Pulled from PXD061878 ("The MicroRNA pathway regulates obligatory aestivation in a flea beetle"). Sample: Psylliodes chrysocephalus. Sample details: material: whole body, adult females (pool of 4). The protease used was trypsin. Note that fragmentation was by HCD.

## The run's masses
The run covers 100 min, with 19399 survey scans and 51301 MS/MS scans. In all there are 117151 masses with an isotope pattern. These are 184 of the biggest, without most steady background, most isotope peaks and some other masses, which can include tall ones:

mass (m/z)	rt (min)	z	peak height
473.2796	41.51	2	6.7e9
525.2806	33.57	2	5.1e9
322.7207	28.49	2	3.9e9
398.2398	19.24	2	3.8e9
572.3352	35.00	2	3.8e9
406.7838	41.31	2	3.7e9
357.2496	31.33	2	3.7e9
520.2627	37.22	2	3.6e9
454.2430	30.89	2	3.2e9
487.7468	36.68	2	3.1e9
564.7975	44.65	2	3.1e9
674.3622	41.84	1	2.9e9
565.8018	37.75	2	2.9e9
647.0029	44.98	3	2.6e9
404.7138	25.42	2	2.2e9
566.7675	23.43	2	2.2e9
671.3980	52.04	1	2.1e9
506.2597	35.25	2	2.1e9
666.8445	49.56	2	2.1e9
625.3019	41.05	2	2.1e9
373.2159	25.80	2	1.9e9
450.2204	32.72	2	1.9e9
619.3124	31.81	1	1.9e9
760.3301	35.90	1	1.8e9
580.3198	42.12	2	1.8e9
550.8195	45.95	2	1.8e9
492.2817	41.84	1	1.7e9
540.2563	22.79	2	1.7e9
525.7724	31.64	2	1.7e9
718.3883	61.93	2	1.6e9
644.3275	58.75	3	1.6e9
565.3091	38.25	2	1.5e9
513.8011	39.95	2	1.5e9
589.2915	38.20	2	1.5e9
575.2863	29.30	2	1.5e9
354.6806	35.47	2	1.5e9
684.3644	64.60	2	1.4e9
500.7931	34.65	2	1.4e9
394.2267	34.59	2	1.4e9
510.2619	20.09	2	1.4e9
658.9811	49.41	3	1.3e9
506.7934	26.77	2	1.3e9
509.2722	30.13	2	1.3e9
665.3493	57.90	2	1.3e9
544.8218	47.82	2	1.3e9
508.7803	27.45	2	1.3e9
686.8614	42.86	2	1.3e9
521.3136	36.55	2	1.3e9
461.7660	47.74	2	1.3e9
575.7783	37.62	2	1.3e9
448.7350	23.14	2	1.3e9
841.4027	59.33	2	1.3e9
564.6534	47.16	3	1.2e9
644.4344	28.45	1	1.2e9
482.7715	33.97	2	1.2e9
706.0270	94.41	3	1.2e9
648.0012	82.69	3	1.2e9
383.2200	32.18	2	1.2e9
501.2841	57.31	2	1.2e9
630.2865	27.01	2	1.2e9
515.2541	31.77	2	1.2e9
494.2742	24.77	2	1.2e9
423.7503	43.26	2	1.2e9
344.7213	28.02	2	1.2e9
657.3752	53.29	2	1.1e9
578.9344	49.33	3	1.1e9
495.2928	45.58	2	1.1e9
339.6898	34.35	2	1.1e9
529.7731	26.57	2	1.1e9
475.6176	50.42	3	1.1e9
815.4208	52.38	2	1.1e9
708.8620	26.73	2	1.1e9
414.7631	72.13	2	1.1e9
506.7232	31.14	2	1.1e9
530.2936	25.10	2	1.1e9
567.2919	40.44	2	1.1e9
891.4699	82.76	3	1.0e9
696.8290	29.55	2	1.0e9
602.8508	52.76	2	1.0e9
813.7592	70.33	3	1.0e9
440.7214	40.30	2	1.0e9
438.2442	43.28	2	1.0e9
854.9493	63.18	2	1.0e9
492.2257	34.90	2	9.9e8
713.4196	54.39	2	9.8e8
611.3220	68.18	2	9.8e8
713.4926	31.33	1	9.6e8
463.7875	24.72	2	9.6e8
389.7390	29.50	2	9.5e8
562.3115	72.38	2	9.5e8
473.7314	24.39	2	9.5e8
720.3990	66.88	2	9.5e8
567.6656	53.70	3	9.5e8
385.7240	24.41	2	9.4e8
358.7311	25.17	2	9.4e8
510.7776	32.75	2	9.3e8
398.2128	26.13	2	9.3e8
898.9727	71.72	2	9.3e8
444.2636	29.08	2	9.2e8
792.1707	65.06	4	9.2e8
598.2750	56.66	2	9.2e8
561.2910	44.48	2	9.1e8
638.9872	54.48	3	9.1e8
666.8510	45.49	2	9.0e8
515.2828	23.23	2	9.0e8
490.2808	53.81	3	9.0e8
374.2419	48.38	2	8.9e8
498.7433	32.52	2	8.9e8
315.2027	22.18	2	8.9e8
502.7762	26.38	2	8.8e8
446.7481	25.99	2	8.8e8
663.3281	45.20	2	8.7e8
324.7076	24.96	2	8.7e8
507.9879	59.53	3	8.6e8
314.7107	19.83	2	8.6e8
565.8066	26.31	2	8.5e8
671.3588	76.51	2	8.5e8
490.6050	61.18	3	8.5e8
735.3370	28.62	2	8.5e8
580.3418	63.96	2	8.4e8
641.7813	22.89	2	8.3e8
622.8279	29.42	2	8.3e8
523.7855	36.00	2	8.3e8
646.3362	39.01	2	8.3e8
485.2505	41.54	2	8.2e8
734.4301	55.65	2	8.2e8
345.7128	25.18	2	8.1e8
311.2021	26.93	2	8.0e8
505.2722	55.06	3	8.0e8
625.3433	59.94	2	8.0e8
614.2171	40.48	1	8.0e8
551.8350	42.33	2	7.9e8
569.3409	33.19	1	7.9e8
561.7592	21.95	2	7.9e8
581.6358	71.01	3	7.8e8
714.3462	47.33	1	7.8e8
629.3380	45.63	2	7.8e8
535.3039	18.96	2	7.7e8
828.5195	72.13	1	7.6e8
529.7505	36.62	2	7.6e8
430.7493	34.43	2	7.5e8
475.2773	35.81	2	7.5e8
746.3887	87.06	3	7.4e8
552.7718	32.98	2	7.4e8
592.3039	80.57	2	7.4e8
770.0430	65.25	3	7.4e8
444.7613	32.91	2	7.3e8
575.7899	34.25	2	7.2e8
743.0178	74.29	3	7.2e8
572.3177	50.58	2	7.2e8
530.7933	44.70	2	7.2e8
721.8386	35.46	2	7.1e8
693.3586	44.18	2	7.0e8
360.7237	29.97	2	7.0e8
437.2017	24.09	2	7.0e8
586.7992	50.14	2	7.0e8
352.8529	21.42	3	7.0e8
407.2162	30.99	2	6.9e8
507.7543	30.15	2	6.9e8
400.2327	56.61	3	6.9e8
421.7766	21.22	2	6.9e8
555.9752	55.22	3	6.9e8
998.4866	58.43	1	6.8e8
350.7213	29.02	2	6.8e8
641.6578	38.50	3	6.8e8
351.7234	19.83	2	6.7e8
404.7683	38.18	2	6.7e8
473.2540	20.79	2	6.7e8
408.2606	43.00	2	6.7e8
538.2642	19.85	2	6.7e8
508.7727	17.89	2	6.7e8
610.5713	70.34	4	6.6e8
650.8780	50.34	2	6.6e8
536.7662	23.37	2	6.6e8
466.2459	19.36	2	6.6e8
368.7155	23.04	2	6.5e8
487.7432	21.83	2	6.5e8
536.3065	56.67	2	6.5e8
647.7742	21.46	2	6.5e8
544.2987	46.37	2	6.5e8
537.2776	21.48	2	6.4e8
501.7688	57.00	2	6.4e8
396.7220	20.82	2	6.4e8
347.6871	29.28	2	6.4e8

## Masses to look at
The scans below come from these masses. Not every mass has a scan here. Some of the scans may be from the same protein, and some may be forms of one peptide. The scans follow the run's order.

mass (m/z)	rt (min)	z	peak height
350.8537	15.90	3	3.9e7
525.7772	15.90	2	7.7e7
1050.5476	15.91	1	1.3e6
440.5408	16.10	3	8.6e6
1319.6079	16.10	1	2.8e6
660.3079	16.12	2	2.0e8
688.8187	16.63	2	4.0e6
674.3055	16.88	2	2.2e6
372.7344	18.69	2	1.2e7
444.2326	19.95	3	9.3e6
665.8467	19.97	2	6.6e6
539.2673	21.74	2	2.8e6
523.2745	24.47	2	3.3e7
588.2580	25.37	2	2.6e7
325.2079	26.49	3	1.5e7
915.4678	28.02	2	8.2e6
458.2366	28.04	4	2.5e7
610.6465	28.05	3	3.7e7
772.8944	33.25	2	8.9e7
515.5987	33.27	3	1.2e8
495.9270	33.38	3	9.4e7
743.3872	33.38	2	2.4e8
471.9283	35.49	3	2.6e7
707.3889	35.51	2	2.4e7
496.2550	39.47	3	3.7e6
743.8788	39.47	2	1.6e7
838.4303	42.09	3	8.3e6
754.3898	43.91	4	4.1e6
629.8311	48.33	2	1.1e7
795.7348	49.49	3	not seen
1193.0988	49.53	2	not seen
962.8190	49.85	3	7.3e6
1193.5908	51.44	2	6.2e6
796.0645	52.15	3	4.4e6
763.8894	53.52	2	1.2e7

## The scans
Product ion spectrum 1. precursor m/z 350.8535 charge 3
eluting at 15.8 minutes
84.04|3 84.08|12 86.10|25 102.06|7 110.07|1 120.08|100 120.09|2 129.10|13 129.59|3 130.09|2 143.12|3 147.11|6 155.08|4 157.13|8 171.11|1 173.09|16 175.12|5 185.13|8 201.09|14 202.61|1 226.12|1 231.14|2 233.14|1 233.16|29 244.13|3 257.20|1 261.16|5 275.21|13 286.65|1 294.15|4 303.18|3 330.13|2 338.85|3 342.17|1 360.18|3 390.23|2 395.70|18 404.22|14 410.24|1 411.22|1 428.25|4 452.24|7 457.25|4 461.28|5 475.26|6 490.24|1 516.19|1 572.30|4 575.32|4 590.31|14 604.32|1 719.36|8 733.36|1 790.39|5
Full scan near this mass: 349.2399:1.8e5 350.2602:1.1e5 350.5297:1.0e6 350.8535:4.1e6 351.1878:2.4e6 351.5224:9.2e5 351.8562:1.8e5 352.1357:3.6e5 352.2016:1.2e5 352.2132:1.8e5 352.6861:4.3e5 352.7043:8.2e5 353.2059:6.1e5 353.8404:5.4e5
Interpretation: FLAEEADKK - 0.99
Fragment ions: 84.04 -> immonium E-H2O; 84.08 -> immonium K-NH3; 86.10 -> immonium L/I; 102.06 -> immonium E; 120.08 -> immonium F; 129.10 -> y1-H2O; 129.59 -> y2-NH3 2+; 130.09 -> y1-NH3; 147.11 -> y1; 157.13 -> internal-LA-CO; 173.09 -> internal-AE-CO; 185.13 -> internal-LA; 201.09 -> internal-AE; 231.14 -> y4 2+; 233.16 -> a2; 244.13 -> internal-DK; 257.20 -> y2-H2O; 261.16 -> b2; 275.21 -> y2; 286.65 -> y5-H2O 2+; 330.13 -> internal-AEE; 360.18 -> y6 2+; 390.23 -> y3; 395.70 -> y7 2+; 452.24 -> y8 2+; 461.28 -> y4; 572.30 -> y5-H2O; 590.31 -> y5; 719.36 -> y6; 790.39 -> y7

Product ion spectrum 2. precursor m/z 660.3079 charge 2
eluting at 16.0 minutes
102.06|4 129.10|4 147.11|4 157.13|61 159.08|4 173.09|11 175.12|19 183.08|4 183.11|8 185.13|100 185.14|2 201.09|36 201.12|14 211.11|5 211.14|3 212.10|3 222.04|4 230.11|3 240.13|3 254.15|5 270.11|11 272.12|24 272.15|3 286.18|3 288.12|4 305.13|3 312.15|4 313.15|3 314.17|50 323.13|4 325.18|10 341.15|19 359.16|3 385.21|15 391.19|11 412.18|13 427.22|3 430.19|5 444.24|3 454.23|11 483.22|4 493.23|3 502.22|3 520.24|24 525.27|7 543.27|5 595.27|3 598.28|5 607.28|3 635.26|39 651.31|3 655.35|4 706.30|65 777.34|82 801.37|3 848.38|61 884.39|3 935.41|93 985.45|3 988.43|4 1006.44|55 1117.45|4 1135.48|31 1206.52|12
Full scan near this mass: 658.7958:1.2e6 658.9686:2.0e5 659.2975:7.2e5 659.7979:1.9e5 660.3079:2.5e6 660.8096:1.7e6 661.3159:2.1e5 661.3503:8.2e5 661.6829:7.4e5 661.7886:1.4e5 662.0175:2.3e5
Interpretation: LAEASAAADESER - 0.99
Fragment ions: 102.06 -> immonium E; 157.13 -> a2; 159.08 -> internal-AS; 173.09 -> internal-AE-CO; 175.12 -> y1; 183.08 -> internal-AE-H2O; 185.13 -> b2; 201.09 -> internal-AE; 212.10 -> internal-ASA-H2O; 230.11 -> internal-ASA; 270.11 -> internal-EAS-H2O; 272.12 -> internal-AEA; 286.18 -> a3; 288.12 -> internal-EAS; 314.17 -> b3; 359.16 -> internal-AEAS; 385.21 -> b4; 391.19 -> y3; 454.23 -> b5-H2O; 502.22 -> y4-H2O; 520.24 -> y4; 525.27 -> b6-H2O; 543.27 -> b6; 635.26 -> y5; 651.31 -> precursor-H2O 2+; 706.30 -> y6; 777.34 -> y7; 848.38 -> y8; 935.41 -> y9; 988.43 -> y10-H2O; 1006.44 -> y10; 1135.48 -> y11; 1206.52 -> y12

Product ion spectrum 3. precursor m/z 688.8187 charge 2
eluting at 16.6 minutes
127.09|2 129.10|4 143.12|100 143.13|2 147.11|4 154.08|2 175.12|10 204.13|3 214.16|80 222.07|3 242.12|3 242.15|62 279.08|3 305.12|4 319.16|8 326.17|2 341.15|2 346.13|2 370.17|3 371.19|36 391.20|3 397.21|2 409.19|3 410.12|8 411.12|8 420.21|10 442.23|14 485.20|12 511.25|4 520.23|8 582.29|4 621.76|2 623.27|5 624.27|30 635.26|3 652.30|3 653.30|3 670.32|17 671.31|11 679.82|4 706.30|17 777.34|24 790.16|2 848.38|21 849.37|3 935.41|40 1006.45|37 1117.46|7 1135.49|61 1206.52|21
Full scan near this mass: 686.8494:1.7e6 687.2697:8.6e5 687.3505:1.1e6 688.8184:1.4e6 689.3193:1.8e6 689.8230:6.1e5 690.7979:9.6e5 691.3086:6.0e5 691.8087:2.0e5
Relative to scan 2, the neutral mass is about 57.02 Da heavier. Shared peaks include that scan's y5, y6, y7, y8, y9, y10, y11 and y12. Shifted by that mass: that scan's b2 to 242.15, b3 to 371.19, b4 to 442.23.
Interpretation: (cam)-LAEASAAADESER - 0.85
Fragment ions: 143.12 -> a1; 175.12 -> y1; 214.16 -> a2; 242.15 -> b2; 346.13 -> internal-ESE; 371.19 -> b3; 391.20 -> y3; 442.23 -> b4; 511.25 -> b5-H2O; 520.23 -> y4; 582.29 -> b6-H2O; 635.26 -> y5; 706.30 -> y6; 777.34 -> y7; 848.38 -> y8; 935.41 -> y9; 1006.45 -> y10; 1135.49 -> y11; 1206.52 -> y12

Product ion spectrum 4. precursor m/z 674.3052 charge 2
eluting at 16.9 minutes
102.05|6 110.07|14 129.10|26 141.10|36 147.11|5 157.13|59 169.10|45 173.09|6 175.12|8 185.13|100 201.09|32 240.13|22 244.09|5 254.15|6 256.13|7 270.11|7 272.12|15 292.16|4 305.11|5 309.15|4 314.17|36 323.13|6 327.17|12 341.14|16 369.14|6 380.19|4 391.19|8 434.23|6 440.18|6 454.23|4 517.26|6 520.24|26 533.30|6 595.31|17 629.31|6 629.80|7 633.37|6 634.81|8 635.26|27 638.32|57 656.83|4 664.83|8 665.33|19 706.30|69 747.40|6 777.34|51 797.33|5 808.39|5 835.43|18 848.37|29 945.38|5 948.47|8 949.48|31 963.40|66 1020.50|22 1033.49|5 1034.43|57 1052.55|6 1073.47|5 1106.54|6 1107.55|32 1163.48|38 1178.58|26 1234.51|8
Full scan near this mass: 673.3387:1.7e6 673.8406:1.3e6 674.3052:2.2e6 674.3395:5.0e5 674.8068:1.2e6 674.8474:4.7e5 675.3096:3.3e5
Compared with scan 2, this peptide measures about 27.99 Da heavier. Recurring here: scan 2's b3, y1, y3, y4, y5, y6, y7 and y8. Moved by the same mass: scan 2's y9 to 963.40, y10 to 1034.43, y11 to 1163.48, y12 to 1234.51.
Interpretation: LAEAS(fo)AAADESER - 0.90
Fragment ions: 102.05 -> immonium E; 157.13 -> a2; 173.09 -> internal-AE-CO; 175.12 -> y1; 185.13 -> b2; 201.09 -> internal-AE; 272.12 -> internal-AEA; 314.17 -> b3; 391.19 -> y3; 520.24 -> y4; 635.26 -> y5; 706.30 -> y6; 777.34 -> y7; 848.37 -> y8; 945.38 -> y9-H2O; 963.40 -> y9; 1034.43 -> y10; 1163.48 -> y11; 1234.51 -> y12

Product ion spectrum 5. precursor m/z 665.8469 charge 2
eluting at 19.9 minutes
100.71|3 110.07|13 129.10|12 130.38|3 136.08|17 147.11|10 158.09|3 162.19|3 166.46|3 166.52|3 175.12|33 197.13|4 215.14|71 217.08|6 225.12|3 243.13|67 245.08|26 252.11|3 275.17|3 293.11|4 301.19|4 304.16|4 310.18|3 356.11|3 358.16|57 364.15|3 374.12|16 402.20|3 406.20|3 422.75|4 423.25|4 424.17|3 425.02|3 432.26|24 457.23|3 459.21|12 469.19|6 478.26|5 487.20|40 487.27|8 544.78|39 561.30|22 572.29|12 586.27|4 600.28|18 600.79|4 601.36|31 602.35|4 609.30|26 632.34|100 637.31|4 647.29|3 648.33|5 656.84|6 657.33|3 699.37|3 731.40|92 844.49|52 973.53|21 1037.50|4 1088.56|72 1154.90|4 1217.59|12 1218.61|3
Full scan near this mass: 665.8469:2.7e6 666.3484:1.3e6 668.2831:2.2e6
Interpretation: LEDELVAEKER - 0.99
Fragment ions: 158.09 -> y1-NH3; 175.12 -> y1; 215.14 -> a2; 217.08 -> internal-ED-CO; 225.12 -> b2-H2O; 243.13 -> b2; 245.08 -> internal-ED; 304.16 -> y2; 356.11 -> internal-EDE-H2O; 358.16 -> b3; 374.12 -> internal-EDE; 422.75 -> y7 2+; 432.26 -> y3; 457.23 -> internal-DELV; 459.21 -> a4; 469.19 -> b4-H2O; 478.26 -> y8-H2O 2+; 487.20 -> b4; 487.27 -> y8 2+; 544.78 -> y9 2+; 561.30 -> y4; 572.29 -> a5; 600.28 -> b5; 600.79 -> y10-NH3 2+; 609.30 -> y10 2+; 632.34 -> y5; 656.84 -> precursor-H2O 2+; 657.33 -> precursor-NH3 2+; 699.37 -> b6; 731.40 -> y6; 844.49 -> y7; 973.53 -> y8; 1088.56 -> y9; 1217.59 -> y10

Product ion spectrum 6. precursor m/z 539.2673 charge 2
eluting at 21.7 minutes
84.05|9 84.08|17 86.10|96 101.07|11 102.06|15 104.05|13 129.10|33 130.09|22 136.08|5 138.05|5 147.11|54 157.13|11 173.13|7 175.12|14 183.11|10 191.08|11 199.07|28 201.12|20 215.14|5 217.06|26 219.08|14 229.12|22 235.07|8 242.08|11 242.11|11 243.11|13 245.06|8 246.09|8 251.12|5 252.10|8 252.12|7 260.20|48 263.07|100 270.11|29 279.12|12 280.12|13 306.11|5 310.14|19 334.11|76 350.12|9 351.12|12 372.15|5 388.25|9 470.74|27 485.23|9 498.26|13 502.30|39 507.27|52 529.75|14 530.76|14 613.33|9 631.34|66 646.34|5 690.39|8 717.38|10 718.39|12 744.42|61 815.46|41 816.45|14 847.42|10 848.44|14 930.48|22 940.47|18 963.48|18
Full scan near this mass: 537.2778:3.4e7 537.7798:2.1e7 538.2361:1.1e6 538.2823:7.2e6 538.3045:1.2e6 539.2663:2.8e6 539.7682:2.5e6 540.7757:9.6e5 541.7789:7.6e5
Interpretation: M(ox)DALENQLK - 0.99
Fragment ions: 84.05 -> immonium E-H2O; 84.08 -> immonium K-NH3; 86.10 -> immonium L/I; 101.07 -> immonium Q; 102.06 -> immonium E; 104.05 -> immonium M; 129.10 -> y1-H2O; 130.09 -> y1-NH3; 147.11 -> y1; 199.07 -> b2-CH4SO; 235.07 -> a2; 243.11 -> internal-NQ; 245.06 -> b2-H2O; 260.20 -> y2; 263.07 -> b2; 270.11 -> b3-CH4SO; 306.11 -> a3; 334.11 -> b3; 372.15 -> internal-ENQ; 388.25 -> y3; 485.23 -> internal-LENQ; 502.30 -> y4; 507.27 -> precursor-CH4SO 2+; 613.33 -> y5-H2O; 631.34 -> y5; 744.42 -> y6; 815.46 -> y7; 930.48 -> y8

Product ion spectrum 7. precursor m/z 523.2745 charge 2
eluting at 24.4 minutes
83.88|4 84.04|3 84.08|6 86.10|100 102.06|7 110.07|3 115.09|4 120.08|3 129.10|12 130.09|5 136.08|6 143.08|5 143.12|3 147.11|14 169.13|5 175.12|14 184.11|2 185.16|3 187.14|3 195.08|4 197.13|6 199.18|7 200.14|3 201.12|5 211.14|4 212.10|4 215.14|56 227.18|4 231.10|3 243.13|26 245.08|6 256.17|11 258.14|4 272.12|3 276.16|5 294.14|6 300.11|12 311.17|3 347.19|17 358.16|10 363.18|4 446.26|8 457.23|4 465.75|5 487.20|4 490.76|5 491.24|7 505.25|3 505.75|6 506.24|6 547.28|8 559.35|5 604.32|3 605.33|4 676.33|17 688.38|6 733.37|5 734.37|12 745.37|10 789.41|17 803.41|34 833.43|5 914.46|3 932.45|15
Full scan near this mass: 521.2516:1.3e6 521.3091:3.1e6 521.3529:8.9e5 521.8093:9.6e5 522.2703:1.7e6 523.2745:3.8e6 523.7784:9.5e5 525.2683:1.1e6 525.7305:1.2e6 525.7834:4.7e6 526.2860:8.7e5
Relative to scan 5, the neutral mass is about 285.14 Da lighter. The peaks in common include scan 5's b2, b3 and b4. Moved by the same mass: scan 5's y3 to 147.11 (y1 here), y4 to 276.16 (y2 here), y5 to 347.19 (y3 here), y6 to 446.26 (y4 here), y7 to 559.35 (y5 here).
Interpretation: LEDELVAEK - 0.99
Fragment ions: 84.04 -> immonium E-H2O; 84.08 -> immonium K-NH3; 86.10 -> immonium L/I; 102.06 -> immonium E; 129.10 -> y1-H2O; 130.09 -> y1-NH3; 147.11 -> y1; 215.14 -> a2; 243.13 -> b2; 245.08 -> internal-ED; 258.14 -> y2-H2O; 276.16 -> y2; 347.19 -> y3; 358.16 -> b3; 446.26 -> y4; 457.23 -> internal-DELV; 487.20 -> b4; 559.35 -> y5; 688.38 -> y6; 803.41 -> y7; 932.45 -> y8
Probably mixed in: NPVEIQGMR [z=2] - 175.12 -> y1; 212.10 -> b2; 311.17 -> b3; 363.18 -> y3; 491.24 -> y4; 604.32 -> y5; 733.37 -> y6

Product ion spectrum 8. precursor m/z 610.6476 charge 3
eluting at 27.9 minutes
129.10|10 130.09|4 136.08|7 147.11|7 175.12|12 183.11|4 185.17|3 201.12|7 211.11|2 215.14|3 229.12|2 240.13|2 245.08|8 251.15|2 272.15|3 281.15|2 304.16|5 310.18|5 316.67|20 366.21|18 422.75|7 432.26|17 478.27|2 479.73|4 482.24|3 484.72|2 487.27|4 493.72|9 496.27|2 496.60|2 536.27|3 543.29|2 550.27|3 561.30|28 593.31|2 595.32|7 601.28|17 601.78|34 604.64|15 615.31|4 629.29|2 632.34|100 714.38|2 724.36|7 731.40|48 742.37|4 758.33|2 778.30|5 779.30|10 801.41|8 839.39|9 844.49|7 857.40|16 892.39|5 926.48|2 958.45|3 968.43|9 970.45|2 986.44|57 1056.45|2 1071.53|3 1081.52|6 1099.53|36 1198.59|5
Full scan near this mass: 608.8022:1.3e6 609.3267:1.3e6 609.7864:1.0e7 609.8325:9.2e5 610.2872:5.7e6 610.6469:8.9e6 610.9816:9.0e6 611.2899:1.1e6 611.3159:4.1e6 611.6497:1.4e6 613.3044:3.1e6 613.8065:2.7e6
Relative to scan 5, this peptide measures about 499.24 Da heavier. Shared peaks include that scan's y2, y3, y4, y5, y6, y7, y7 2+ and y8 2+. Moved by the same mass: that scan's b2 to 742.37 (b6 here), b3 to 857.40 (b7 here), b4 to 986.44 (b8 here), b5 to 1099.53 (b9 here), b6 to 1198.59 (b10 here).
Interpretation: EVDRLEDELVAEKER - 0.99
Fragment ions: 175.12 -> y1; 201.12 -> a2; 211.11 -> b2-H2O; 229.12 -> b2; 245.08 -> internal-ED; 272.15 -> y4-H2O 2+; 281.15 -> y4 2+; 304.16 -> y2; 316.67 -> y5 2+; 366.21 -> y6 2+; 422.75 -> y7 2+; 432.26 -> y3; 478.27 -> y8-H2O 2+; 482.24 -> b4-H2O; 484.72 -> b8-H2O 2+; 487.27 -> y8 2+; 493.72 -> b8 2+; 496.27 -> y12 3+; 496.60 -> y12 3+ 13C; 536.27 -> y9-NH3 2+; 543.29 -> y4-H2O; 550.27 -> b9 2+; 561.30 -> y4; 595.32 -> b5-H2O; 604.64 -> precursor-H2O 3+; 615.31 -> y5-NH3; 632.34 -> y5; 714.38 -> y6-NH3; 724.36 -> b6-H2O; 731.40 -> y6; 742.37 -> b6; 801.41 -> y13 2+; 839.39 -> b7-H2O; 844.49 -> y7; 857.40 -> b7; 958.45 -> a8; 968.43 -> b8-H2O; 986.44 -> b8; 1071.53 -> y9-NH3; 1081.52 -> b9-H2O; 1099.53 -> b9; 1198.59 -> b10

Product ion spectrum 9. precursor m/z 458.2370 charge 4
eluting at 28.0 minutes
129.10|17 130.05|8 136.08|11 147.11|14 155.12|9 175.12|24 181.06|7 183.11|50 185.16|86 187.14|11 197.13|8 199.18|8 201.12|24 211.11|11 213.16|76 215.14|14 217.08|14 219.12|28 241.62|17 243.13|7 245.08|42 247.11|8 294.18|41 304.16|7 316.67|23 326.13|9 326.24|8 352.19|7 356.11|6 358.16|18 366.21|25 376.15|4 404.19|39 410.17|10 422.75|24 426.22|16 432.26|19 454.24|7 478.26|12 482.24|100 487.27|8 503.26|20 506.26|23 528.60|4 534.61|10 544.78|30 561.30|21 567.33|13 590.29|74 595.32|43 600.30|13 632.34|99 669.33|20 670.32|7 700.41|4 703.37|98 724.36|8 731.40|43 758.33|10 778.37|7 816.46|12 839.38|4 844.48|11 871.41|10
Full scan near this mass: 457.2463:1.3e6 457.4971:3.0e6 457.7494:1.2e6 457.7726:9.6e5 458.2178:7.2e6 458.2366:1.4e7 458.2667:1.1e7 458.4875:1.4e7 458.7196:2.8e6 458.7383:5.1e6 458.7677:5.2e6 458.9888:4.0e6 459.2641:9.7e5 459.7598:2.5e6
The same neutral mass as scan 8, at another charge and at about the same time. Shared peaks include scan 8's y4, y5, y5 2+, y6, y6 2+, y7, y7 2+ and y8 2+.
Interpretation: EVDRLEDELVAEKER - 0.99
Fragment ions: 175.12 -> y1; 201.12 -> a2; 211.11 -> b2-H2O; 215.14 -> internal-LE-CO; 217.08 -> internal-ED-CO; 241.62 -> b4-H2O 2+; 243.13 -> internal-LE; 245.08 -> internal-ED; 304.16 -> y2; 316.67 -> y5 2+; 326.13 -> b3-H2O; 358.16 -> internal-LED; 366.21 -> y6 2+; 422.75 -> y7 2+; 432.26 -> y3; 478.26 -> y8-H2O 2+; 482.24 -> b4-H2O; 487.27 -> y8 2+; 534.61 -> y13 3+; 544.78 -> y9 2+; 561.30 -> y4; 595.32 -> b5-H2O; 600.30 -> y10-H2O 2+; 632.34 -> y5; 724.36 -> b6-H2O; 731.40 -> y6; 839.38 -> b7-H2O; 844.48 -> y7
Probably mixed in: VLLSVGGDR [z=2] - 213.16 -> b2; 326.24 -> b3; 404.19 -> y4; 503.26 -> y5; 590.29 -> y6; 703.37 -> y7; 816.46 -> y8

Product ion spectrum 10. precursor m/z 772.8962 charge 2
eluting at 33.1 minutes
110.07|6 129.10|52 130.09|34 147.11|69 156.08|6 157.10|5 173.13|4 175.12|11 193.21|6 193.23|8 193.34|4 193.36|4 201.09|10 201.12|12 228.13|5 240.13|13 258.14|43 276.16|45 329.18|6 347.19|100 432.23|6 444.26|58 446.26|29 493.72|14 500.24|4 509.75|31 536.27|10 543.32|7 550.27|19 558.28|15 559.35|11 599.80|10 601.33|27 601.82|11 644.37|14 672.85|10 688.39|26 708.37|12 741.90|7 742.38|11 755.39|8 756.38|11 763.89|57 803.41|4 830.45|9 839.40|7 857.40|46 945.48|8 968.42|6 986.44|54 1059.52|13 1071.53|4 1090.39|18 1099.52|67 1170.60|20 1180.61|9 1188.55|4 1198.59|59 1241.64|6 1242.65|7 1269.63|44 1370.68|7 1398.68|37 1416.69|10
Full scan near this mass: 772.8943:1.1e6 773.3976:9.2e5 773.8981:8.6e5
Relative to scan 9, this peptide measures about 285.14 Da lighter. Moved by the same mass: that scan's y3 to 147.11 (y1 here), y4 to 276.16 (y2 here), y5 to 347.19 (y3 here), y6 to 446.26 (y4 here), y7 to 559.35 (y5 here).
Interpretation: EVDRLEDELVAEK - 0.99
Fragment ions: 129.10 -> y1-H2O; 130.09 -> y1-NH3; 147.11 -> y1; 201.09 -> internal-AE; 201.12 -> a2; 258.14 -> y2-H2O; 276.16 -> y2; 329.18 -> y3-H2O; 347.19 -> y3; 446.26 -> y4; 493.72 -> b8 2+; 500.24 -> b4; 550.27 -> b9 2+; 559.35 -> y5; 599.80 -> b10 2+; 601.33 -> y10 2+; 688.39 -> y6; 708.37 -> y12 2+; 742.38 -> b6; 763.89 -> precursor-H2O 2+; 803.41 -> y7; 839.40 -> b7-H2O; 857.40 -> b7; 968.42 -> b8-H2O; 986.44 -> b8; 1071.53 -> a9; 1099.52 -> b9; 1170.60 -> a10; 1198.59 -> b10; 1241.64 -> a11; 1242.65 -> a11 13C; 1269.63 -> b11; 1370.68 -> a12; 1398.68 -> b12

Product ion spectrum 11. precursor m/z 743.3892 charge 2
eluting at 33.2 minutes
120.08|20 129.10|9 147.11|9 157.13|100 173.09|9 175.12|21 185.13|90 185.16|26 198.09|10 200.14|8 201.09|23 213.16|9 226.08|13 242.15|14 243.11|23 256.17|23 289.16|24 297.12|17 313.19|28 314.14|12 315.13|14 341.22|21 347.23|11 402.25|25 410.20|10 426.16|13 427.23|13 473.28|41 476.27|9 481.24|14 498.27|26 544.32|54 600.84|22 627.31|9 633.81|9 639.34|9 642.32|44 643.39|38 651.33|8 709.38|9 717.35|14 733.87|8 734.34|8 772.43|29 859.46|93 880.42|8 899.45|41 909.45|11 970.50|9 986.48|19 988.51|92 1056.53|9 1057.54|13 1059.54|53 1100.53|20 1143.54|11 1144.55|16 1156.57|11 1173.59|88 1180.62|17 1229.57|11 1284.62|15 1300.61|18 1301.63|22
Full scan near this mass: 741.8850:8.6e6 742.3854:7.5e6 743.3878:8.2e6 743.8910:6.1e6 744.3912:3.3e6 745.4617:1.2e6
Interpretation: ALQNAESEVAALNR - 0.99
Fragment ions: 157.13 -> a2; 173.09 -> internal-AE-CO; 175.12 -> y1; 185.13 -> b2; 201.09 -> internal-AE; 242.15 -> internal-LQ; 243.11 -> internal-QN; 256.17 -> internal-AAL; 289.16 -> y2; 297.12 -> internal-NAE-H2O; 313.19 -> b3; 314.14 -> internal-QNA; 315.13 -> internal-NAE; 402.25 -> y3; 427.23 -> b4; 473.28 -> y4; 481.24 -> b5-NH3; 498.27 -> b5; 544.32 -> y5; 627.31 -> b6; 642.32 -> y12-H2O 2+; 643.39 -> y6; 651.33 -> y12 2+; 772.43 -> y7; 859.46 -> y8; 970.50 -> y9-H2O; 988.51 -> y9; 1059.54 -> y10; 1156.57 -> y11-NH3; 1173.59 -> y11; 1284.62 -> y12-NH3

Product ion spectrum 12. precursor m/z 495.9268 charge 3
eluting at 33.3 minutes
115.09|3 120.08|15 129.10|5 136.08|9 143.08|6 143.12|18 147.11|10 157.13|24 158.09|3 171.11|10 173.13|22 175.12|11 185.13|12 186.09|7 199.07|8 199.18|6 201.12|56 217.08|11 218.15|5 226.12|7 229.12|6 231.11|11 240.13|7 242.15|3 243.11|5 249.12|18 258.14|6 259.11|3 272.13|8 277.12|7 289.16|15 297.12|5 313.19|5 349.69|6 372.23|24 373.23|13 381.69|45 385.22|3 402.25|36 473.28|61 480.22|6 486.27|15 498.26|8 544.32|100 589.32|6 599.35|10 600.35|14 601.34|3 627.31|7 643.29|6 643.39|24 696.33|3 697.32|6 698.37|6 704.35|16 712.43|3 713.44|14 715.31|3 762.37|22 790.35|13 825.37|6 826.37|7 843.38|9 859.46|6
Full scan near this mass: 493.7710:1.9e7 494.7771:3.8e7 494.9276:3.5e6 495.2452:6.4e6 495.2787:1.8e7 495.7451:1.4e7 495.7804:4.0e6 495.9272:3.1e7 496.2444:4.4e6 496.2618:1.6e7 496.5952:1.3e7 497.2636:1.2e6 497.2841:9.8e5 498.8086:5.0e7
Same neutral mass as scan 11, in a different charge state and at about the same time. The peaks in common include that scan's b6, y1, y2, y3, y4, y5, y6 and y8.
Interpretation: ALQNAESEVAALNR - 0.99
Fragment ions: 115.09 -> internal-AA-CO; 143.08 -> internal-AA; 143.12 -> internal-VA-CO; 157.13 -> a2; 158.09 -> y1-NH3; 171.11 -> internal-VA; 175.12 -> y1; 185.13 -> b2; 186.09 -> internal-NA; 199.07 -> internal-ES-H2O; 201.12 -> internal-EV-CO; 217.08 -> internal-ES; 229.12 -> internal-EV; 242.15 -> internal-LQ; 243.11 -> internal-QN; 272.13 -> y2-NH3; 289.16 -> y2; 313.19 -> b3; 385.22 -> y3-NH3; 402.25 -> y3; 473.28 -> y4; 498.26 -> b5; 544.32 -> y5; 627.31 -> b6; 643.39 -> y6; 696.33 -> b7-H2O; 697.32 -> b7-NH3; 825.37 -> b8-H2O; 826.37 -> b8-H2O 13C; 843.38 -> b8; 859.46 -> y8

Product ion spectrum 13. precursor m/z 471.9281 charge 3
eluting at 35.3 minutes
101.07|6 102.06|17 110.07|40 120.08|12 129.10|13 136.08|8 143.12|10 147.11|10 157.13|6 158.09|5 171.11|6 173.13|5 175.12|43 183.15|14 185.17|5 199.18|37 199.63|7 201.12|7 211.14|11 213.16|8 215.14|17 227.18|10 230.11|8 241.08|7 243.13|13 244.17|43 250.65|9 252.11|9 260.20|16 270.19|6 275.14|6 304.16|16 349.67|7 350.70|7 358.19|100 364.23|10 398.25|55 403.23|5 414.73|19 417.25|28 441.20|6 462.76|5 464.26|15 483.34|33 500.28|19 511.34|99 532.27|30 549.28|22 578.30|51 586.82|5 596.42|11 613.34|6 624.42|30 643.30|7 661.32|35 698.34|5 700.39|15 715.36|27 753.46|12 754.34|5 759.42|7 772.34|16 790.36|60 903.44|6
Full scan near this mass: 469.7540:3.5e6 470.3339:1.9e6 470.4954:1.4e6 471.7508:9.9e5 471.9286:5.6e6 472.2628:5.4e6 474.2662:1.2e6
Interpretation: RIQLLEEDLER - 0.99
Fragment ions: 101.07 -> immonium Q; 102.06 -> immonium E; 158.09 -> y1-NH3; 175.12 -> y1; 199.63 -> b3 2+; 270.19 -> b2; 304.16 -> y2; 398.25 -> b3; 417.25 -> y3; 483.34 -> a4; 511.34 -> b4; 532.27 -> y4; 596.42 -> a5; 624.42 -> b5; 643.30 -> y5-H2O; 661.32 -> y5; 753.46 -> b6; 772.34 -> y6-H2O; 790.36 -> y6; 903.44 -> y7

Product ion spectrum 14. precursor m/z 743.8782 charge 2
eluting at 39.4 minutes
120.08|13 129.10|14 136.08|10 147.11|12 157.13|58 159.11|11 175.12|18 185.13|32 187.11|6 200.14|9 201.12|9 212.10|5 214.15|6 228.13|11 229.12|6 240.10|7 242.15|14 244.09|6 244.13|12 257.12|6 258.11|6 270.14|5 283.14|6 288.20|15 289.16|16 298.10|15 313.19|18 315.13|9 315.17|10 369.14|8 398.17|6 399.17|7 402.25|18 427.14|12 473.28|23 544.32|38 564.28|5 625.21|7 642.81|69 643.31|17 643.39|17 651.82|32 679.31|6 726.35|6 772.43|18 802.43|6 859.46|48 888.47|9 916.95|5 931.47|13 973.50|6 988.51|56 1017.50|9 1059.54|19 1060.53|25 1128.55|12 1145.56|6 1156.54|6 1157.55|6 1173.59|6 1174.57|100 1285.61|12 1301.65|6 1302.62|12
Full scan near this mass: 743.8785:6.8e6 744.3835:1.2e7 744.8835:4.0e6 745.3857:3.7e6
Relative to scan 11, this peptide measures about 0.98 Da heavier. Shared peaks include that scan's y3, y4, y5, y6, y7, y8, y9 and y10. Shifted by that mass, divided by the ion's charge: scan 11's y11 to 1174.57, y12 2+ to 651.82.
Interpretation: ALQN(deam)AESEVAALNR - 0.98
Fragment ions: 157.13 -> a2; 175.12 -> y1; 185.13 -> b2; 200.14 -> internal-LN-CO; 201.12 -> internal-EV-CO; 214.15 -> internal-LQ-CO; 228.13 -> internal-LN; 229.12 -> internal-EV; 242.15 -> internal-LQ; 244.09 -> internal-QN(deam); 289.16 -> y2; 313.19 -> b3; 315.13 -> internal-QN(deam)A; 402.25 -> y3; 473.28 -> y4; 544.32 -> y5; 642.81 -> y12-H2O 2+; 643.31 -> y12-NH3 2+; 643.39 -> y6; 651.82 -> y12 2+; 772.43 -> y7; 859.46 -> y8; 988.51 -> y9; 1059.54 -> y10; 1157.55 -> y11-NH3; 1174.57 -> y11; 1285.61 -> y12-NH3

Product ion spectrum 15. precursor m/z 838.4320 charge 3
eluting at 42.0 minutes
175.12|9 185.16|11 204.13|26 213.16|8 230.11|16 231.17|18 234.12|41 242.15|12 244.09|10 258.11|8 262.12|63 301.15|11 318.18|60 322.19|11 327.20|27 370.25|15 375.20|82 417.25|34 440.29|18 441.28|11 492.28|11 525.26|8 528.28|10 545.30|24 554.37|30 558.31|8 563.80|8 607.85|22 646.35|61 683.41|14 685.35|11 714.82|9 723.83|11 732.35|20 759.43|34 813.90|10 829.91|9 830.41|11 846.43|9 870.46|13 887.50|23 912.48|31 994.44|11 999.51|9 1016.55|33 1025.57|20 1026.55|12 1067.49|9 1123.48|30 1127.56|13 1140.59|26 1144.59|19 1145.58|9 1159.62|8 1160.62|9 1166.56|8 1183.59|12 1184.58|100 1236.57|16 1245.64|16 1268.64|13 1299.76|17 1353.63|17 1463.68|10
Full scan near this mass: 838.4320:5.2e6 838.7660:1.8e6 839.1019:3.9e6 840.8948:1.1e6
Interpretation: KIQAIENDLDQTQEQLTQVNGK - 0.99
Fragment ions: 204.13 -> y2; 230.11 -> internal-QT; 242.15 -> internal-IQ; 244.09 -> internal-EN; 258.11 -> internal-QE; 301.15 -> y3-NH3; 318.18 -> y3; 370.25 -> b3; 417.25 -> y4; 441.28 -> b4; 528.28 -> y5-NH3; 545.30 -> y5; 554.37 -> b5; 563.80 -> y10-H2O 2+; 646.35 -> y6; 683.41 -> b6; 685.35 -> b12 2+; 759.43 -> y7; 813.90 -> b14 2+; 870.46 -> y8-NH3; 887.50 -> y8; 912.48 -> b8; 999.51 -> y9-NH3; 1016.55 -> y9; 1025.57 -> b9; 1127.56 -> y10-NH3; 1140.59 -> b10; 1144.59 -> y10; 1184.58 -> y21-NH3 2+; 1245.64 -> y11; 1268.64 -> b11

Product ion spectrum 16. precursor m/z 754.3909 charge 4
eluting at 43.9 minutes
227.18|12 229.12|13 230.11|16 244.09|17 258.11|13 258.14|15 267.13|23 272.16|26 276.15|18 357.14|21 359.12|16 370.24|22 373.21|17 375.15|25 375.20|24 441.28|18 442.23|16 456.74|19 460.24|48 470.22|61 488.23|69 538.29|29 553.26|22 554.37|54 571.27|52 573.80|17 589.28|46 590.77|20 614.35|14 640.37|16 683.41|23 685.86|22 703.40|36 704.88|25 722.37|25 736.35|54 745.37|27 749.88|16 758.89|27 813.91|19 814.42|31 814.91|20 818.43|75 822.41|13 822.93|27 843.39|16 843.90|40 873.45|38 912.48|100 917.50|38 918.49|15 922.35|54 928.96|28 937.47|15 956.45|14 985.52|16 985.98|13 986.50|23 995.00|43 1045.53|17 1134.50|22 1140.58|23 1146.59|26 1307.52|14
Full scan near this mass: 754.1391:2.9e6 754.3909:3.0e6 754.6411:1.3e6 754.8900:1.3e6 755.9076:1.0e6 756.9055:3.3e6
Interpretation: KIQAIENDLDQTQEQLTQVN(deam)GKLEEK via the M+1 peak - 0.90
Fragment ions: 229.12 -> internal-DL; 230.11 -> internal-QT; 244.09 -> internal-EN; 258.11 -> internal-QE; 258.14 -> y2-H2O; 276.15 -> y2; 359.12 -> internal-END; 370.24 -> b3; 441.28 -> b4; 442.23 -> internal-QAIE; 456.74 -> b8 2+; 554.37 -> b5; 573.80 -> y10 2+; 683.41 -> b6; 685.86 -> y12-NH3 2+; 703.40 -> y6; 749.88 -> precursor-NH3 4+; 758.89 -> y13 2+; 813.91 -> b14 2+; 814.42 -> y14-NH3 2+; 818.43 -> y7; 822.93 -> y14 2+; 873.45 -> y15 2+; 912.48 -> b8; 917.50 -> y8; 928.96 -> y16-NH3 2+; 937.47 -> y16 2+; 985.98 -> y17-H2O 2+; 986.50 -> y17-NH3 2+; 995.00 -> y17 2+; 1140.58 -> b10; 1146.59 -> y10

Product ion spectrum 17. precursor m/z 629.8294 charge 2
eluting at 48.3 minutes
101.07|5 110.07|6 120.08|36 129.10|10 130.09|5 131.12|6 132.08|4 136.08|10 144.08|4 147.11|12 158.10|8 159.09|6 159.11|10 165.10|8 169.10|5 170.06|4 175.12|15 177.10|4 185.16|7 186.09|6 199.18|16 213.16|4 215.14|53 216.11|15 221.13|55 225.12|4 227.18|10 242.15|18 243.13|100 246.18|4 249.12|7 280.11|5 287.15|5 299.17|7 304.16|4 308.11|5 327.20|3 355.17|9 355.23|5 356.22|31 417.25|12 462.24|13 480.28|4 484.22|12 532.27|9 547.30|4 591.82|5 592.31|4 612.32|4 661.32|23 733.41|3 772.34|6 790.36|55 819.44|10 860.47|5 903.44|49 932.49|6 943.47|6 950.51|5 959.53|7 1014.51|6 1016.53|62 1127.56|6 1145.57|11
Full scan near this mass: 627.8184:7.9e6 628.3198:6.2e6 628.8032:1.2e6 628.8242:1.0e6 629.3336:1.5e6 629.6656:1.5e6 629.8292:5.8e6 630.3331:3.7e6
Relative to scan 13, this peptide measures about 155.12 Da lighter. Recurring here: scan 13's y1, y2, y3, y4, y5, y6 and y7. Shifted by that mass: scan 13's b3 to 243.13 (b2 here), b4 to 356.22 (b3 here).
Interpretation: IQ(deam)LLEEDLER - 0.99
Fragment ions: 158.10 -> y1-NH3; 175.12 -> y1; 199.18 -> internal-LL-CO; 215.14 -> a2; 225.12 -> b2-H2O; 227.18 -> internal-LL; 243.13 -> b2; 304.16 -> y2; 356.22 -> b3; 417.25 -> y3; 532.27 -> y4; 661.32 -> y5; 772.34 -> y6-H2O; 790.36 -> y6; 903.44 -> y7; 1016.53 -> y8; 1127.56 -> y9-H2O; 1145.57 -> y9

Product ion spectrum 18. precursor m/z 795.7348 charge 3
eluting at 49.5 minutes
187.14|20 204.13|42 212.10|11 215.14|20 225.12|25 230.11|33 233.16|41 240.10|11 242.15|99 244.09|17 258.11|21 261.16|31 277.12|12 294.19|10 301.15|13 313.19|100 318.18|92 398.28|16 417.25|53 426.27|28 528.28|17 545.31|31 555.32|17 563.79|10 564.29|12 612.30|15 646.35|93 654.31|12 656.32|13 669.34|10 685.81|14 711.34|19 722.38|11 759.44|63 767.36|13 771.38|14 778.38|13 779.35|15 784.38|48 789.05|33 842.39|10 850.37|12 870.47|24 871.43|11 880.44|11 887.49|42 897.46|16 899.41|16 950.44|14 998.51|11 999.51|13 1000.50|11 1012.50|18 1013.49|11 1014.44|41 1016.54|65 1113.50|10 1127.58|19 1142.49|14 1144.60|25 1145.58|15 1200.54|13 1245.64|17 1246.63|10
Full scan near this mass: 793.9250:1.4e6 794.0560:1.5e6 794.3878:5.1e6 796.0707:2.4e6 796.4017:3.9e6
Compared with scan 15, this peptide measures about 128.09 Da lighter. Shared peaks include that scan's y4, y5, y6, y7, y8, y9, y10 and y11. Shifted by that mass: scan 15's b3 to 242.15 (b2 here), b4 to 313.19 (b3 here), b5 to 426.27 (b4 here), b6 to 555.32 (b5 here), b8 to 784.38 (b7 here).
Interpretation: IQAIENDLDQTQEQLTQVNGK - 0.99
Fragment ions: 187.14 -> internal-LT-CO; 204.13 -> y2; 212.10 -> internal-QT-H2O; 215.14 -> internal-LT; 225.12 -> b2-NH3; 230.11 -> internal-QT; 240.10 -> internal-QE-H2O; 242.15 -> b2; 244.09 -> internal-EN; 258.11 -> internal-QE; 301.15 -> y3-NH3; 313.19 -> b3; 318.18 -> y3; 398.28 -> a4; 417.25 -> y4; 426.27 -> b4; 528.28 -> y5-NH3; 545.31 -> y5; 555.32 -> b5; 563.79 -> y10-H2O 2+; 564.29 -> y10-NH3 2+; 646.35 -> y6; 759.44 -> y7; 767.36 -> b7-NH3; 784.38 -> b7; 870.47 -> y8-NH3; 880.44 -> b8-NH3; 887.49 -> y8; 897.46 -> b8; 999.51 -> y9-NH3; 1012.50 -> b9; 1016.54 -> y9; 1127.58 -> y10-NH3; 1144.60 -> y10; 1245.64 -> y11

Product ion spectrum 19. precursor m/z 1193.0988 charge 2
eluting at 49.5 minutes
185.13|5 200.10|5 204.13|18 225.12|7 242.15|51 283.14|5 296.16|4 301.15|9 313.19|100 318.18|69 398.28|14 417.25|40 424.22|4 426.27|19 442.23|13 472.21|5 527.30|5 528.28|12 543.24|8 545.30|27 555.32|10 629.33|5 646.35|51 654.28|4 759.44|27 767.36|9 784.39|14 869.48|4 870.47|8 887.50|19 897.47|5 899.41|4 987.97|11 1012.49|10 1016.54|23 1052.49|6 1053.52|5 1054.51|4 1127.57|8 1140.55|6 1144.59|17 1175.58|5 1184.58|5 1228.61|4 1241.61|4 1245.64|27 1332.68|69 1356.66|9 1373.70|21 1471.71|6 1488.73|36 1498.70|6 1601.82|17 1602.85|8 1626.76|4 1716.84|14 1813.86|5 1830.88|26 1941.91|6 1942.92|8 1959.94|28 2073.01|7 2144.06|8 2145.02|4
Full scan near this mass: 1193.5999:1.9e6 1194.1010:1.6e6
Same neutral mass as scan 18, in a different charge state and at about the same time. Recurring here: scan 18's y4, y5, y6, y7, y8, y9, y10 and y11.
Interpretation: IQAIENDLDQTQEQLTQVNGK - 0.99
Fragment ions: 185.13 -> internal-AI; 200.10 -> internal-QA; 204.13 -> y2; 225.12 -> b2-NH3; 242.15 -> b2; 296.16 -> b3-NH3; 301.15 -> y3-NH3; 313.19 -> b3; 318.18 -> y3; 398.28 -> a4; 417.25 -> y4; 426.27 -> b4; 442.23 -> internal-QAIE; 472.21 -> internal-IEND; 528.28 -> y5-NH3; 545.30 -> y5; 555.32 -> b5; 629.33 -> y6-NH3; 646.35 -> y6; 759.44 -> y7; 767.36 -> b7-NH3; 784.39 -> b7; 869.48 -> y8-H2O; 870.47 -> y8-NH3; 887.50 -> y8; 897.47 -> b8; 1012.49 -> b9; 1016.54 -> y9; 1127.57 -> y10-NH3; 1140.55 -> b10; 1144.59 -> y10; 1184.58 -> precursor-NH3 2+; 1228.61 -> y11-NH3; 1241.61 -> b11; 1245.64 -> y11; 1373.70 -> y12; 1471.71 -> y13-NH3; 1488.73 -> y13; 1498.70 -> b13; 1601.82 -> y14; 1626.76 -> b14; 1716.84 -> y15; 1813.86 -> y16-NH3; 1830.88 -> y16; 1941.91 -> y17-H2O; 1942.92 -> y17-NH3; 1959.94 -> y17; 2073.01 -> y18; 2144.06 -> y19

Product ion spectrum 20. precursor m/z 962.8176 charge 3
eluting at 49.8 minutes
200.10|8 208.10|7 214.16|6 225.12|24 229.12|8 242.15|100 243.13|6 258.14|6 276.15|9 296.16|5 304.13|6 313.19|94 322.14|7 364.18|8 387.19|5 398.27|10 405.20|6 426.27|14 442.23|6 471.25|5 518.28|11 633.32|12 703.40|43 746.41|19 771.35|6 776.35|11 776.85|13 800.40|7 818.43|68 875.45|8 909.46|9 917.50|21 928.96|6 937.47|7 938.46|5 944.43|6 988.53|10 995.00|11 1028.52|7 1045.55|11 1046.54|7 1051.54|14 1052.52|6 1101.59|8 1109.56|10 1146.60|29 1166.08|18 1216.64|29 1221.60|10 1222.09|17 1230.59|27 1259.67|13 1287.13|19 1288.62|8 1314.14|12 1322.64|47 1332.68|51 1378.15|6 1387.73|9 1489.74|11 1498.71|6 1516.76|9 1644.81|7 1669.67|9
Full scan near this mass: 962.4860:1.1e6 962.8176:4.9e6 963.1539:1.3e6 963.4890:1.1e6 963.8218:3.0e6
Interpretation: IQAIENDLDQTQEQLTQVN(deam)GKLEEK via the M+1 peak - 0.90
Fragment ions: 200.10 -> internal-QA; 214.16 -> a2; 225.12 -> b2-NH3; 229.12 -> internal-DL; 242.15 -> b2; 243.13 -> internal-IE; 258.14 -> y2-H2O; 276.15 -> y2; 296.16 -> b3-NH3; 313.19 -> b3; 387.19 -> y3-H2O; 398.27 -> a4; 405.20 -> y3; 426.27 -> b4; 442.23 -> internal-QAIE; 518.28 -> y4; 703.40 -> y6; 800.40 -> y7-H2O; 818.43 -> y7; 917.50 -> y8; 928.96 -> y16-NH3 2+; 937.47 -> y16 2+; 995.00 -> y17 2+; 1028.52 -> y9-NH3; 1045.55 -> y9; 1051.54 -> y18 2+; 1146.60 -> y10; 1166.08 -> y20 2+; 1221.60 -> y21-H2O 2+; 1222.09 -> y21-NH3 2+; 1230.59 -> y21 2+; 1259.67 -> y11; 1287.13 -> y22 2+; 1314.14 -> y23-NH3 2+; 1322.64 -> y23 2+; 1378.15 -> y24-NH3 2+; 1387.73 -> y12; 1498.71 -> b13; 1516.76 -> y13; 1644.81 -> y14

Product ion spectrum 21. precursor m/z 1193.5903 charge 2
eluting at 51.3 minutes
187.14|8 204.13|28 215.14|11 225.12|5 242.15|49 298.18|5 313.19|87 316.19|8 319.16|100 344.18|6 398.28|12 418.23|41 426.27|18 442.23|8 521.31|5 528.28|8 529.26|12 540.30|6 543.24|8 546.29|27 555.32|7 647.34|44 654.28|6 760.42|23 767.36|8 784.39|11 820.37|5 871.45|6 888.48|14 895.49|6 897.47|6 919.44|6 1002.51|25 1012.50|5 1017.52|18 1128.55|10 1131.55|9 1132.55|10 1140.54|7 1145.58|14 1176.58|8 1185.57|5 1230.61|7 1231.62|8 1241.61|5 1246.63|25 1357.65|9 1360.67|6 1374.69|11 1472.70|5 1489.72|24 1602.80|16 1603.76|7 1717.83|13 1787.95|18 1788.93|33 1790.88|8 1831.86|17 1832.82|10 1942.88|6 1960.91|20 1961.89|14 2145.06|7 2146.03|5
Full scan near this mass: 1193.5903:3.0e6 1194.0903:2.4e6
Compared with scan 19, this peptide measures about 0.98 Da heavier. The peaks in common include that scan's b4, b5, b7, b8, b9, b10, b11 and y2. Shifted by that mass: that scan's y3 to 319.16, y4 to 418.23, y5 to 546.29, y6 to 647.34, y7 to 760.42.
Interpretation: IQAIENDLDQTQEQLTQVN(deam)GK - 0.99
Fragment ions: 187.14 -> internal-LT-CO; 204.13 -> y2; 215.14 -> internal-LT; 225.12 -> b2-NH3; 242.15 -> b2; 313.19 -> b3; 319.16 -> y3; 398.28 -> a4; 418.23 -> y4; 426.27 -> b4; 529.26 -> y5-NH3; 546.29 -> y5; 555.32 -> b5; 647.34 -> y6; 760.42 -> y7; 767.36 -> b7-NH3; 784.39 -> b7; 871.45 -> y8-NH3; 888.48 -> y8; 897.47 -> b8; 1012.50 -> b9; 1017.52 -> y9; 1128.55 -> y10-NH3; 1140.54 -> b10; 1145.58 -> y10; 1241.61 -> b11; 1246.63 -> y11; 1357.65 -> y12-NH3; 1374.69 -> y12; 1472.70 -> y13-NH3; 1489.72 -> y13; 1602.80 -> y14; 1717.83 -> y15; 1831.86 -> y16; 1942.88 -> y17-H2O; 1960.91 -> y17; 2145.06 -> y19

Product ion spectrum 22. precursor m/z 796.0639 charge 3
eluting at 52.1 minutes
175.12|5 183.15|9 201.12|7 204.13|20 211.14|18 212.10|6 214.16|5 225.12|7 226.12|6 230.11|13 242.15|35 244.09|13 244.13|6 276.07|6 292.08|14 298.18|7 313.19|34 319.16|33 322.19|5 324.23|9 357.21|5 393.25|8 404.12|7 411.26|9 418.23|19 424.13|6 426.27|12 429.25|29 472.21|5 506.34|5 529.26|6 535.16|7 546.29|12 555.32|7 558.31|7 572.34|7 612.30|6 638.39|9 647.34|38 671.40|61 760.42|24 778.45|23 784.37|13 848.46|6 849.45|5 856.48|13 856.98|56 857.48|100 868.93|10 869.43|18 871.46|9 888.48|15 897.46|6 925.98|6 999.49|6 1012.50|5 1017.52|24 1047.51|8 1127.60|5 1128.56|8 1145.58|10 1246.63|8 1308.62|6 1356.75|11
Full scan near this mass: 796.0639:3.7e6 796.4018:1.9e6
Same neutral mass as scan 21, in a different charge state. Shared peaks include that scan's y4, y5, y6, y7, y8, y9, y10 and y11.
Interpretation: IQAIENDLDQTQEQLTQVN(deam)GK - 0.99
Fragment ions: 204.13 -> y2; 214.16 -> a2; 225.12 -> b2-NH3; 242.15 -> b2; 313.19 -> b3; 319.16 -> y3; 418.23 -> y4; 426.27 -> b4; 472.21 -> internal-IEND; 529.26 -> y5-NH3; 546.29 -> y5; 555.32 -> b5; 647.34 -> y6; 760.42 -> y7; 871.46 -> y8-NH3; 888.48 -> y8; 897.46 -> b8; 1012.50 -> b9; 1017.52 -> y9; 1128.56 -> y10-NH3; 1145.58 -> y10; 1246.63 -> y11

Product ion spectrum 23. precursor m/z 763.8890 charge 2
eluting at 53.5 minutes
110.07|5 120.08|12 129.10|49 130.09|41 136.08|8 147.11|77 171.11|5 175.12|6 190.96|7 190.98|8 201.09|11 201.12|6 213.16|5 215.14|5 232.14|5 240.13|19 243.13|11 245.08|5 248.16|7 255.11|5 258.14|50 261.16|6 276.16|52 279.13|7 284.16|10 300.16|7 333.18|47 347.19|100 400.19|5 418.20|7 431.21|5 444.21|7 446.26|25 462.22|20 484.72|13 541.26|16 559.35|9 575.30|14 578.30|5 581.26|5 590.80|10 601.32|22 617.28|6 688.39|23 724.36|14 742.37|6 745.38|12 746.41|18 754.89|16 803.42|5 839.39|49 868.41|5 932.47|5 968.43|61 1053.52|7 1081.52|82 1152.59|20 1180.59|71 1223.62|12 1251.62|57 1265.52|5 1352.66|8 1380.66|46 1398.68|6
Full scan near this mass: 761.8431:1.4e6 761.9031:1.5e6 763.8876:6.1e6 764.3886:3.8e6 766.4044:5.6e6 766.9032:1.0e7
Compared with scan 10, this peptide measures about 18.01 Da lighter. Shared peaks include that scan's y1, y2, y3, y4, y5, y6, y7 and y10 2+. Shifted by that mass, divided by the ion's charge: that scan's b6 to 724.36, b7 to 839.39, b8 to 968.43, b8 2+ to 484.72, b9 to 1081.52.
Interpretation: EVD(-h2o)RLEDELVAEK - 0.75; alternatively E(-h2o)VDRLEDELVAEK - 0.15
Too few site-determining ions to place the modification firmly.
Fragment ions, assuming the first: 129.10 -> y1-H2O; 130.09 -> y1-NH3; 147.11 -> y1; 171.11 -> internal-VA; 201.09 -> internal-AE; 201.12 -> a2; 213.16 -> internal-LV; 215.14 -> internal-LE-CO; 243.13 -> internal-LE; 245.08 -> internal-ED; 258.14 -> y2-H2O; 276.16 -> y2; 300.16 -> internal-VAE; 347.19 -> y3; 446.26 -> y4; 484.72 -> b8 2+; 541.26 -> b9 2+; 559.35 -> y5; 578.30 -> b5-NH3; 590.80 -> b10 2+; 601.32 -> y10 2+; 688.39 -> y6; 724.36 -> b6; 754.89 -> precursor-H2O 2+; 803.42 -> y7; 839.39 -> b7; 932.47 -> y8; 968.43 -> b8; 1053.52 -> a9; 1081.52 -> b9; 1152.59 -> a10; 1180.59 -> b10; 1251.62 -> b11; 1380.66 -> b12

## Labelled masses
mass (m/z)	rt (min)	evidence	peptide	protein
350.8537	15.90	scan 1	FLAEEADKK	Tropomyosin (A0A9P0GLQ4)
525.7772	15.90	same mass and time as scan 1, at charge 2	FLAEEADKK	Tropomyosin (A0A9P0GLQ4)
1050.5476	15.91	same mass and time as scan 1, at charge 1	FLAEEADKK	Tropomyosin (A0A9P0GLQ4)
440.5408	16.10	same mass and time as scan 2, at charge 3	LAEASAAADESER	Tropomyosin (A0A9P0GLQ4)
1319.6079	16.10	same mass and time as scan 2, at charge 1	LAEASAAADESER	Tropomyosin (A0A9P0GLQ4)
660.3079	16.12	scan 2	LAEASAAADESER	Tropomyosin (A0A9P0GLQ4)
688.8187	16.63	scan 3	(cam)-LAEASAAADESER	Tropomyosin (A0A9P0GLQ4)
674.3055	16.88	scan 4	LAEAS(fo)AAADESER	Tropomyosin (A0A9P0GLQ4)
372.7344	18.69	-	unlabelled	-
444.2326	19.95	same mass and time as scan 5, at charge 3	LEDELVAEKER	Tropomyosin (A0A9P0GLQ4)
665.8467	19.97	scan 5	LEDELVAEKER	Tropomyosin (A0A9P0GLQ4)
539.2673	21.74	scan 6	M(ox)DALENQLK	Tropomyosin (A0A9P0GLQ4)
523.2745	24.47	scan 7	LEDELVAEK	Tropomyosin (A0A9P0GLQ4)
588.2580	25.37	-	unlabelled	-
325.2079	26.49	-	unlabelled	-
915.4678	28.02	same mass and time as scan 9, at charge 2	EVDRLEDELVAEKER	Tropomyosin (A0A9P0GLQ4)
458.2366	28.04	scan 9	EVDRLEDELVAEKER	Tropomyosin (A0A9P0GLQ4)
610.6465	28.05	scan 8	EVDRLEDELVAEKER	Tropomyosin (A0A9P0GLQ4)
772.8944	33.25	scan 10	EVDRLEDELVAEK	Tropomyosin (A0A9P0GLQ4)
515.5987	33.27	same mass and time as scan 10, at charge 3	EVDRLEDELVAEK	Tropomyosin (A0A9P0GLQ4)
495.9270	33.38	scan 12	ALQNAESEVAALNR	Tropomyosin (A0A9P0GLQ4)
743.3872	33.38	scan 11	ALQNAESEVAALNR	Tropomyosin (A0A9P0GLQ4)
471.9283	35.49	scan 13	RIQLLEEDLER	Tropomyosin (A0A9P0GLQ4)
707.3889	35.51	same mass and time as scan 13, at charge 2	RIQLLEEDLER	Tropomyosin (A0A9P0GLQ4)
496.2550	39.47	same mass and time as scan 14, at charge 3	ALQN(deam)AESEVAALNR	Tropomyosin (A0A9P0GLQ4)
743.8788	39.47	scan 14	ALQN(deam)AESEVAALNR	Tropomyosin (A0A9P0GLQ4)
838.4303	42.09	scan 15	KIQAIENDLDQTQEQLTQVNGK	Tropomyosin (A0A9P0GLQ4)
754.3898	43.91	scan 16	KIQAIENDLDQTQEQLTQVN(deam)GKLEEK via the M+1 peak	Tropomyosin (A0A9P0GLQ4)
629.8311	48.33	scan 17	IQ(deam)LLEEDLER	Tropomyosin (A0A9P0GLQ4)
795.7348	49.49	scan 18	IQAIENDLDQTQEQLTQVNGK	Tropomyosin (A0A9P0GLQ4)
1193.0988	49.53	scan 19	IQAIENDLDQTQEQLTQVNGK	Tropomyosin (A0A9P0GLQ4)
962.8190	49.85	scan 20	IQAIENDLDQTQEQLTQVN(deam)GKLEEK via the M+1 peak	Tropomyosin (A0A9P0GLQ4)
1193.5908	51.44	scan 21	IQAIENDLDQTQEQLTQVN(deam)GK	Tropomyosin (A0A9P0GLQ4)
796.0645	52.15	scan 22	IQAIENDLDQTQEQLTQVN(deam)GK	Tropomyosin (A0A9P0GLQ4)
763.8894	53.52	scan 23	EVD(-h2o)RLEDELVAEK (site uncertain)	Tropomyosin (A0A9P0GLQ4)

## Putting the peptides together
- Scans 1, 2, 3, 4, 5, 6, 7, 8, 9, 10, 11, 12, 13, 14, 15, 16, 17, 18, 19, 20, 21, 22 and 23: 14 peptides of Tropomyosin (PSYICH_LOCUS13789, A0A9P0GLQ4). These scans cover residues 49-74, 77-101, 113-125, 141-149, 153-161 and 252-266 of its 283 residues.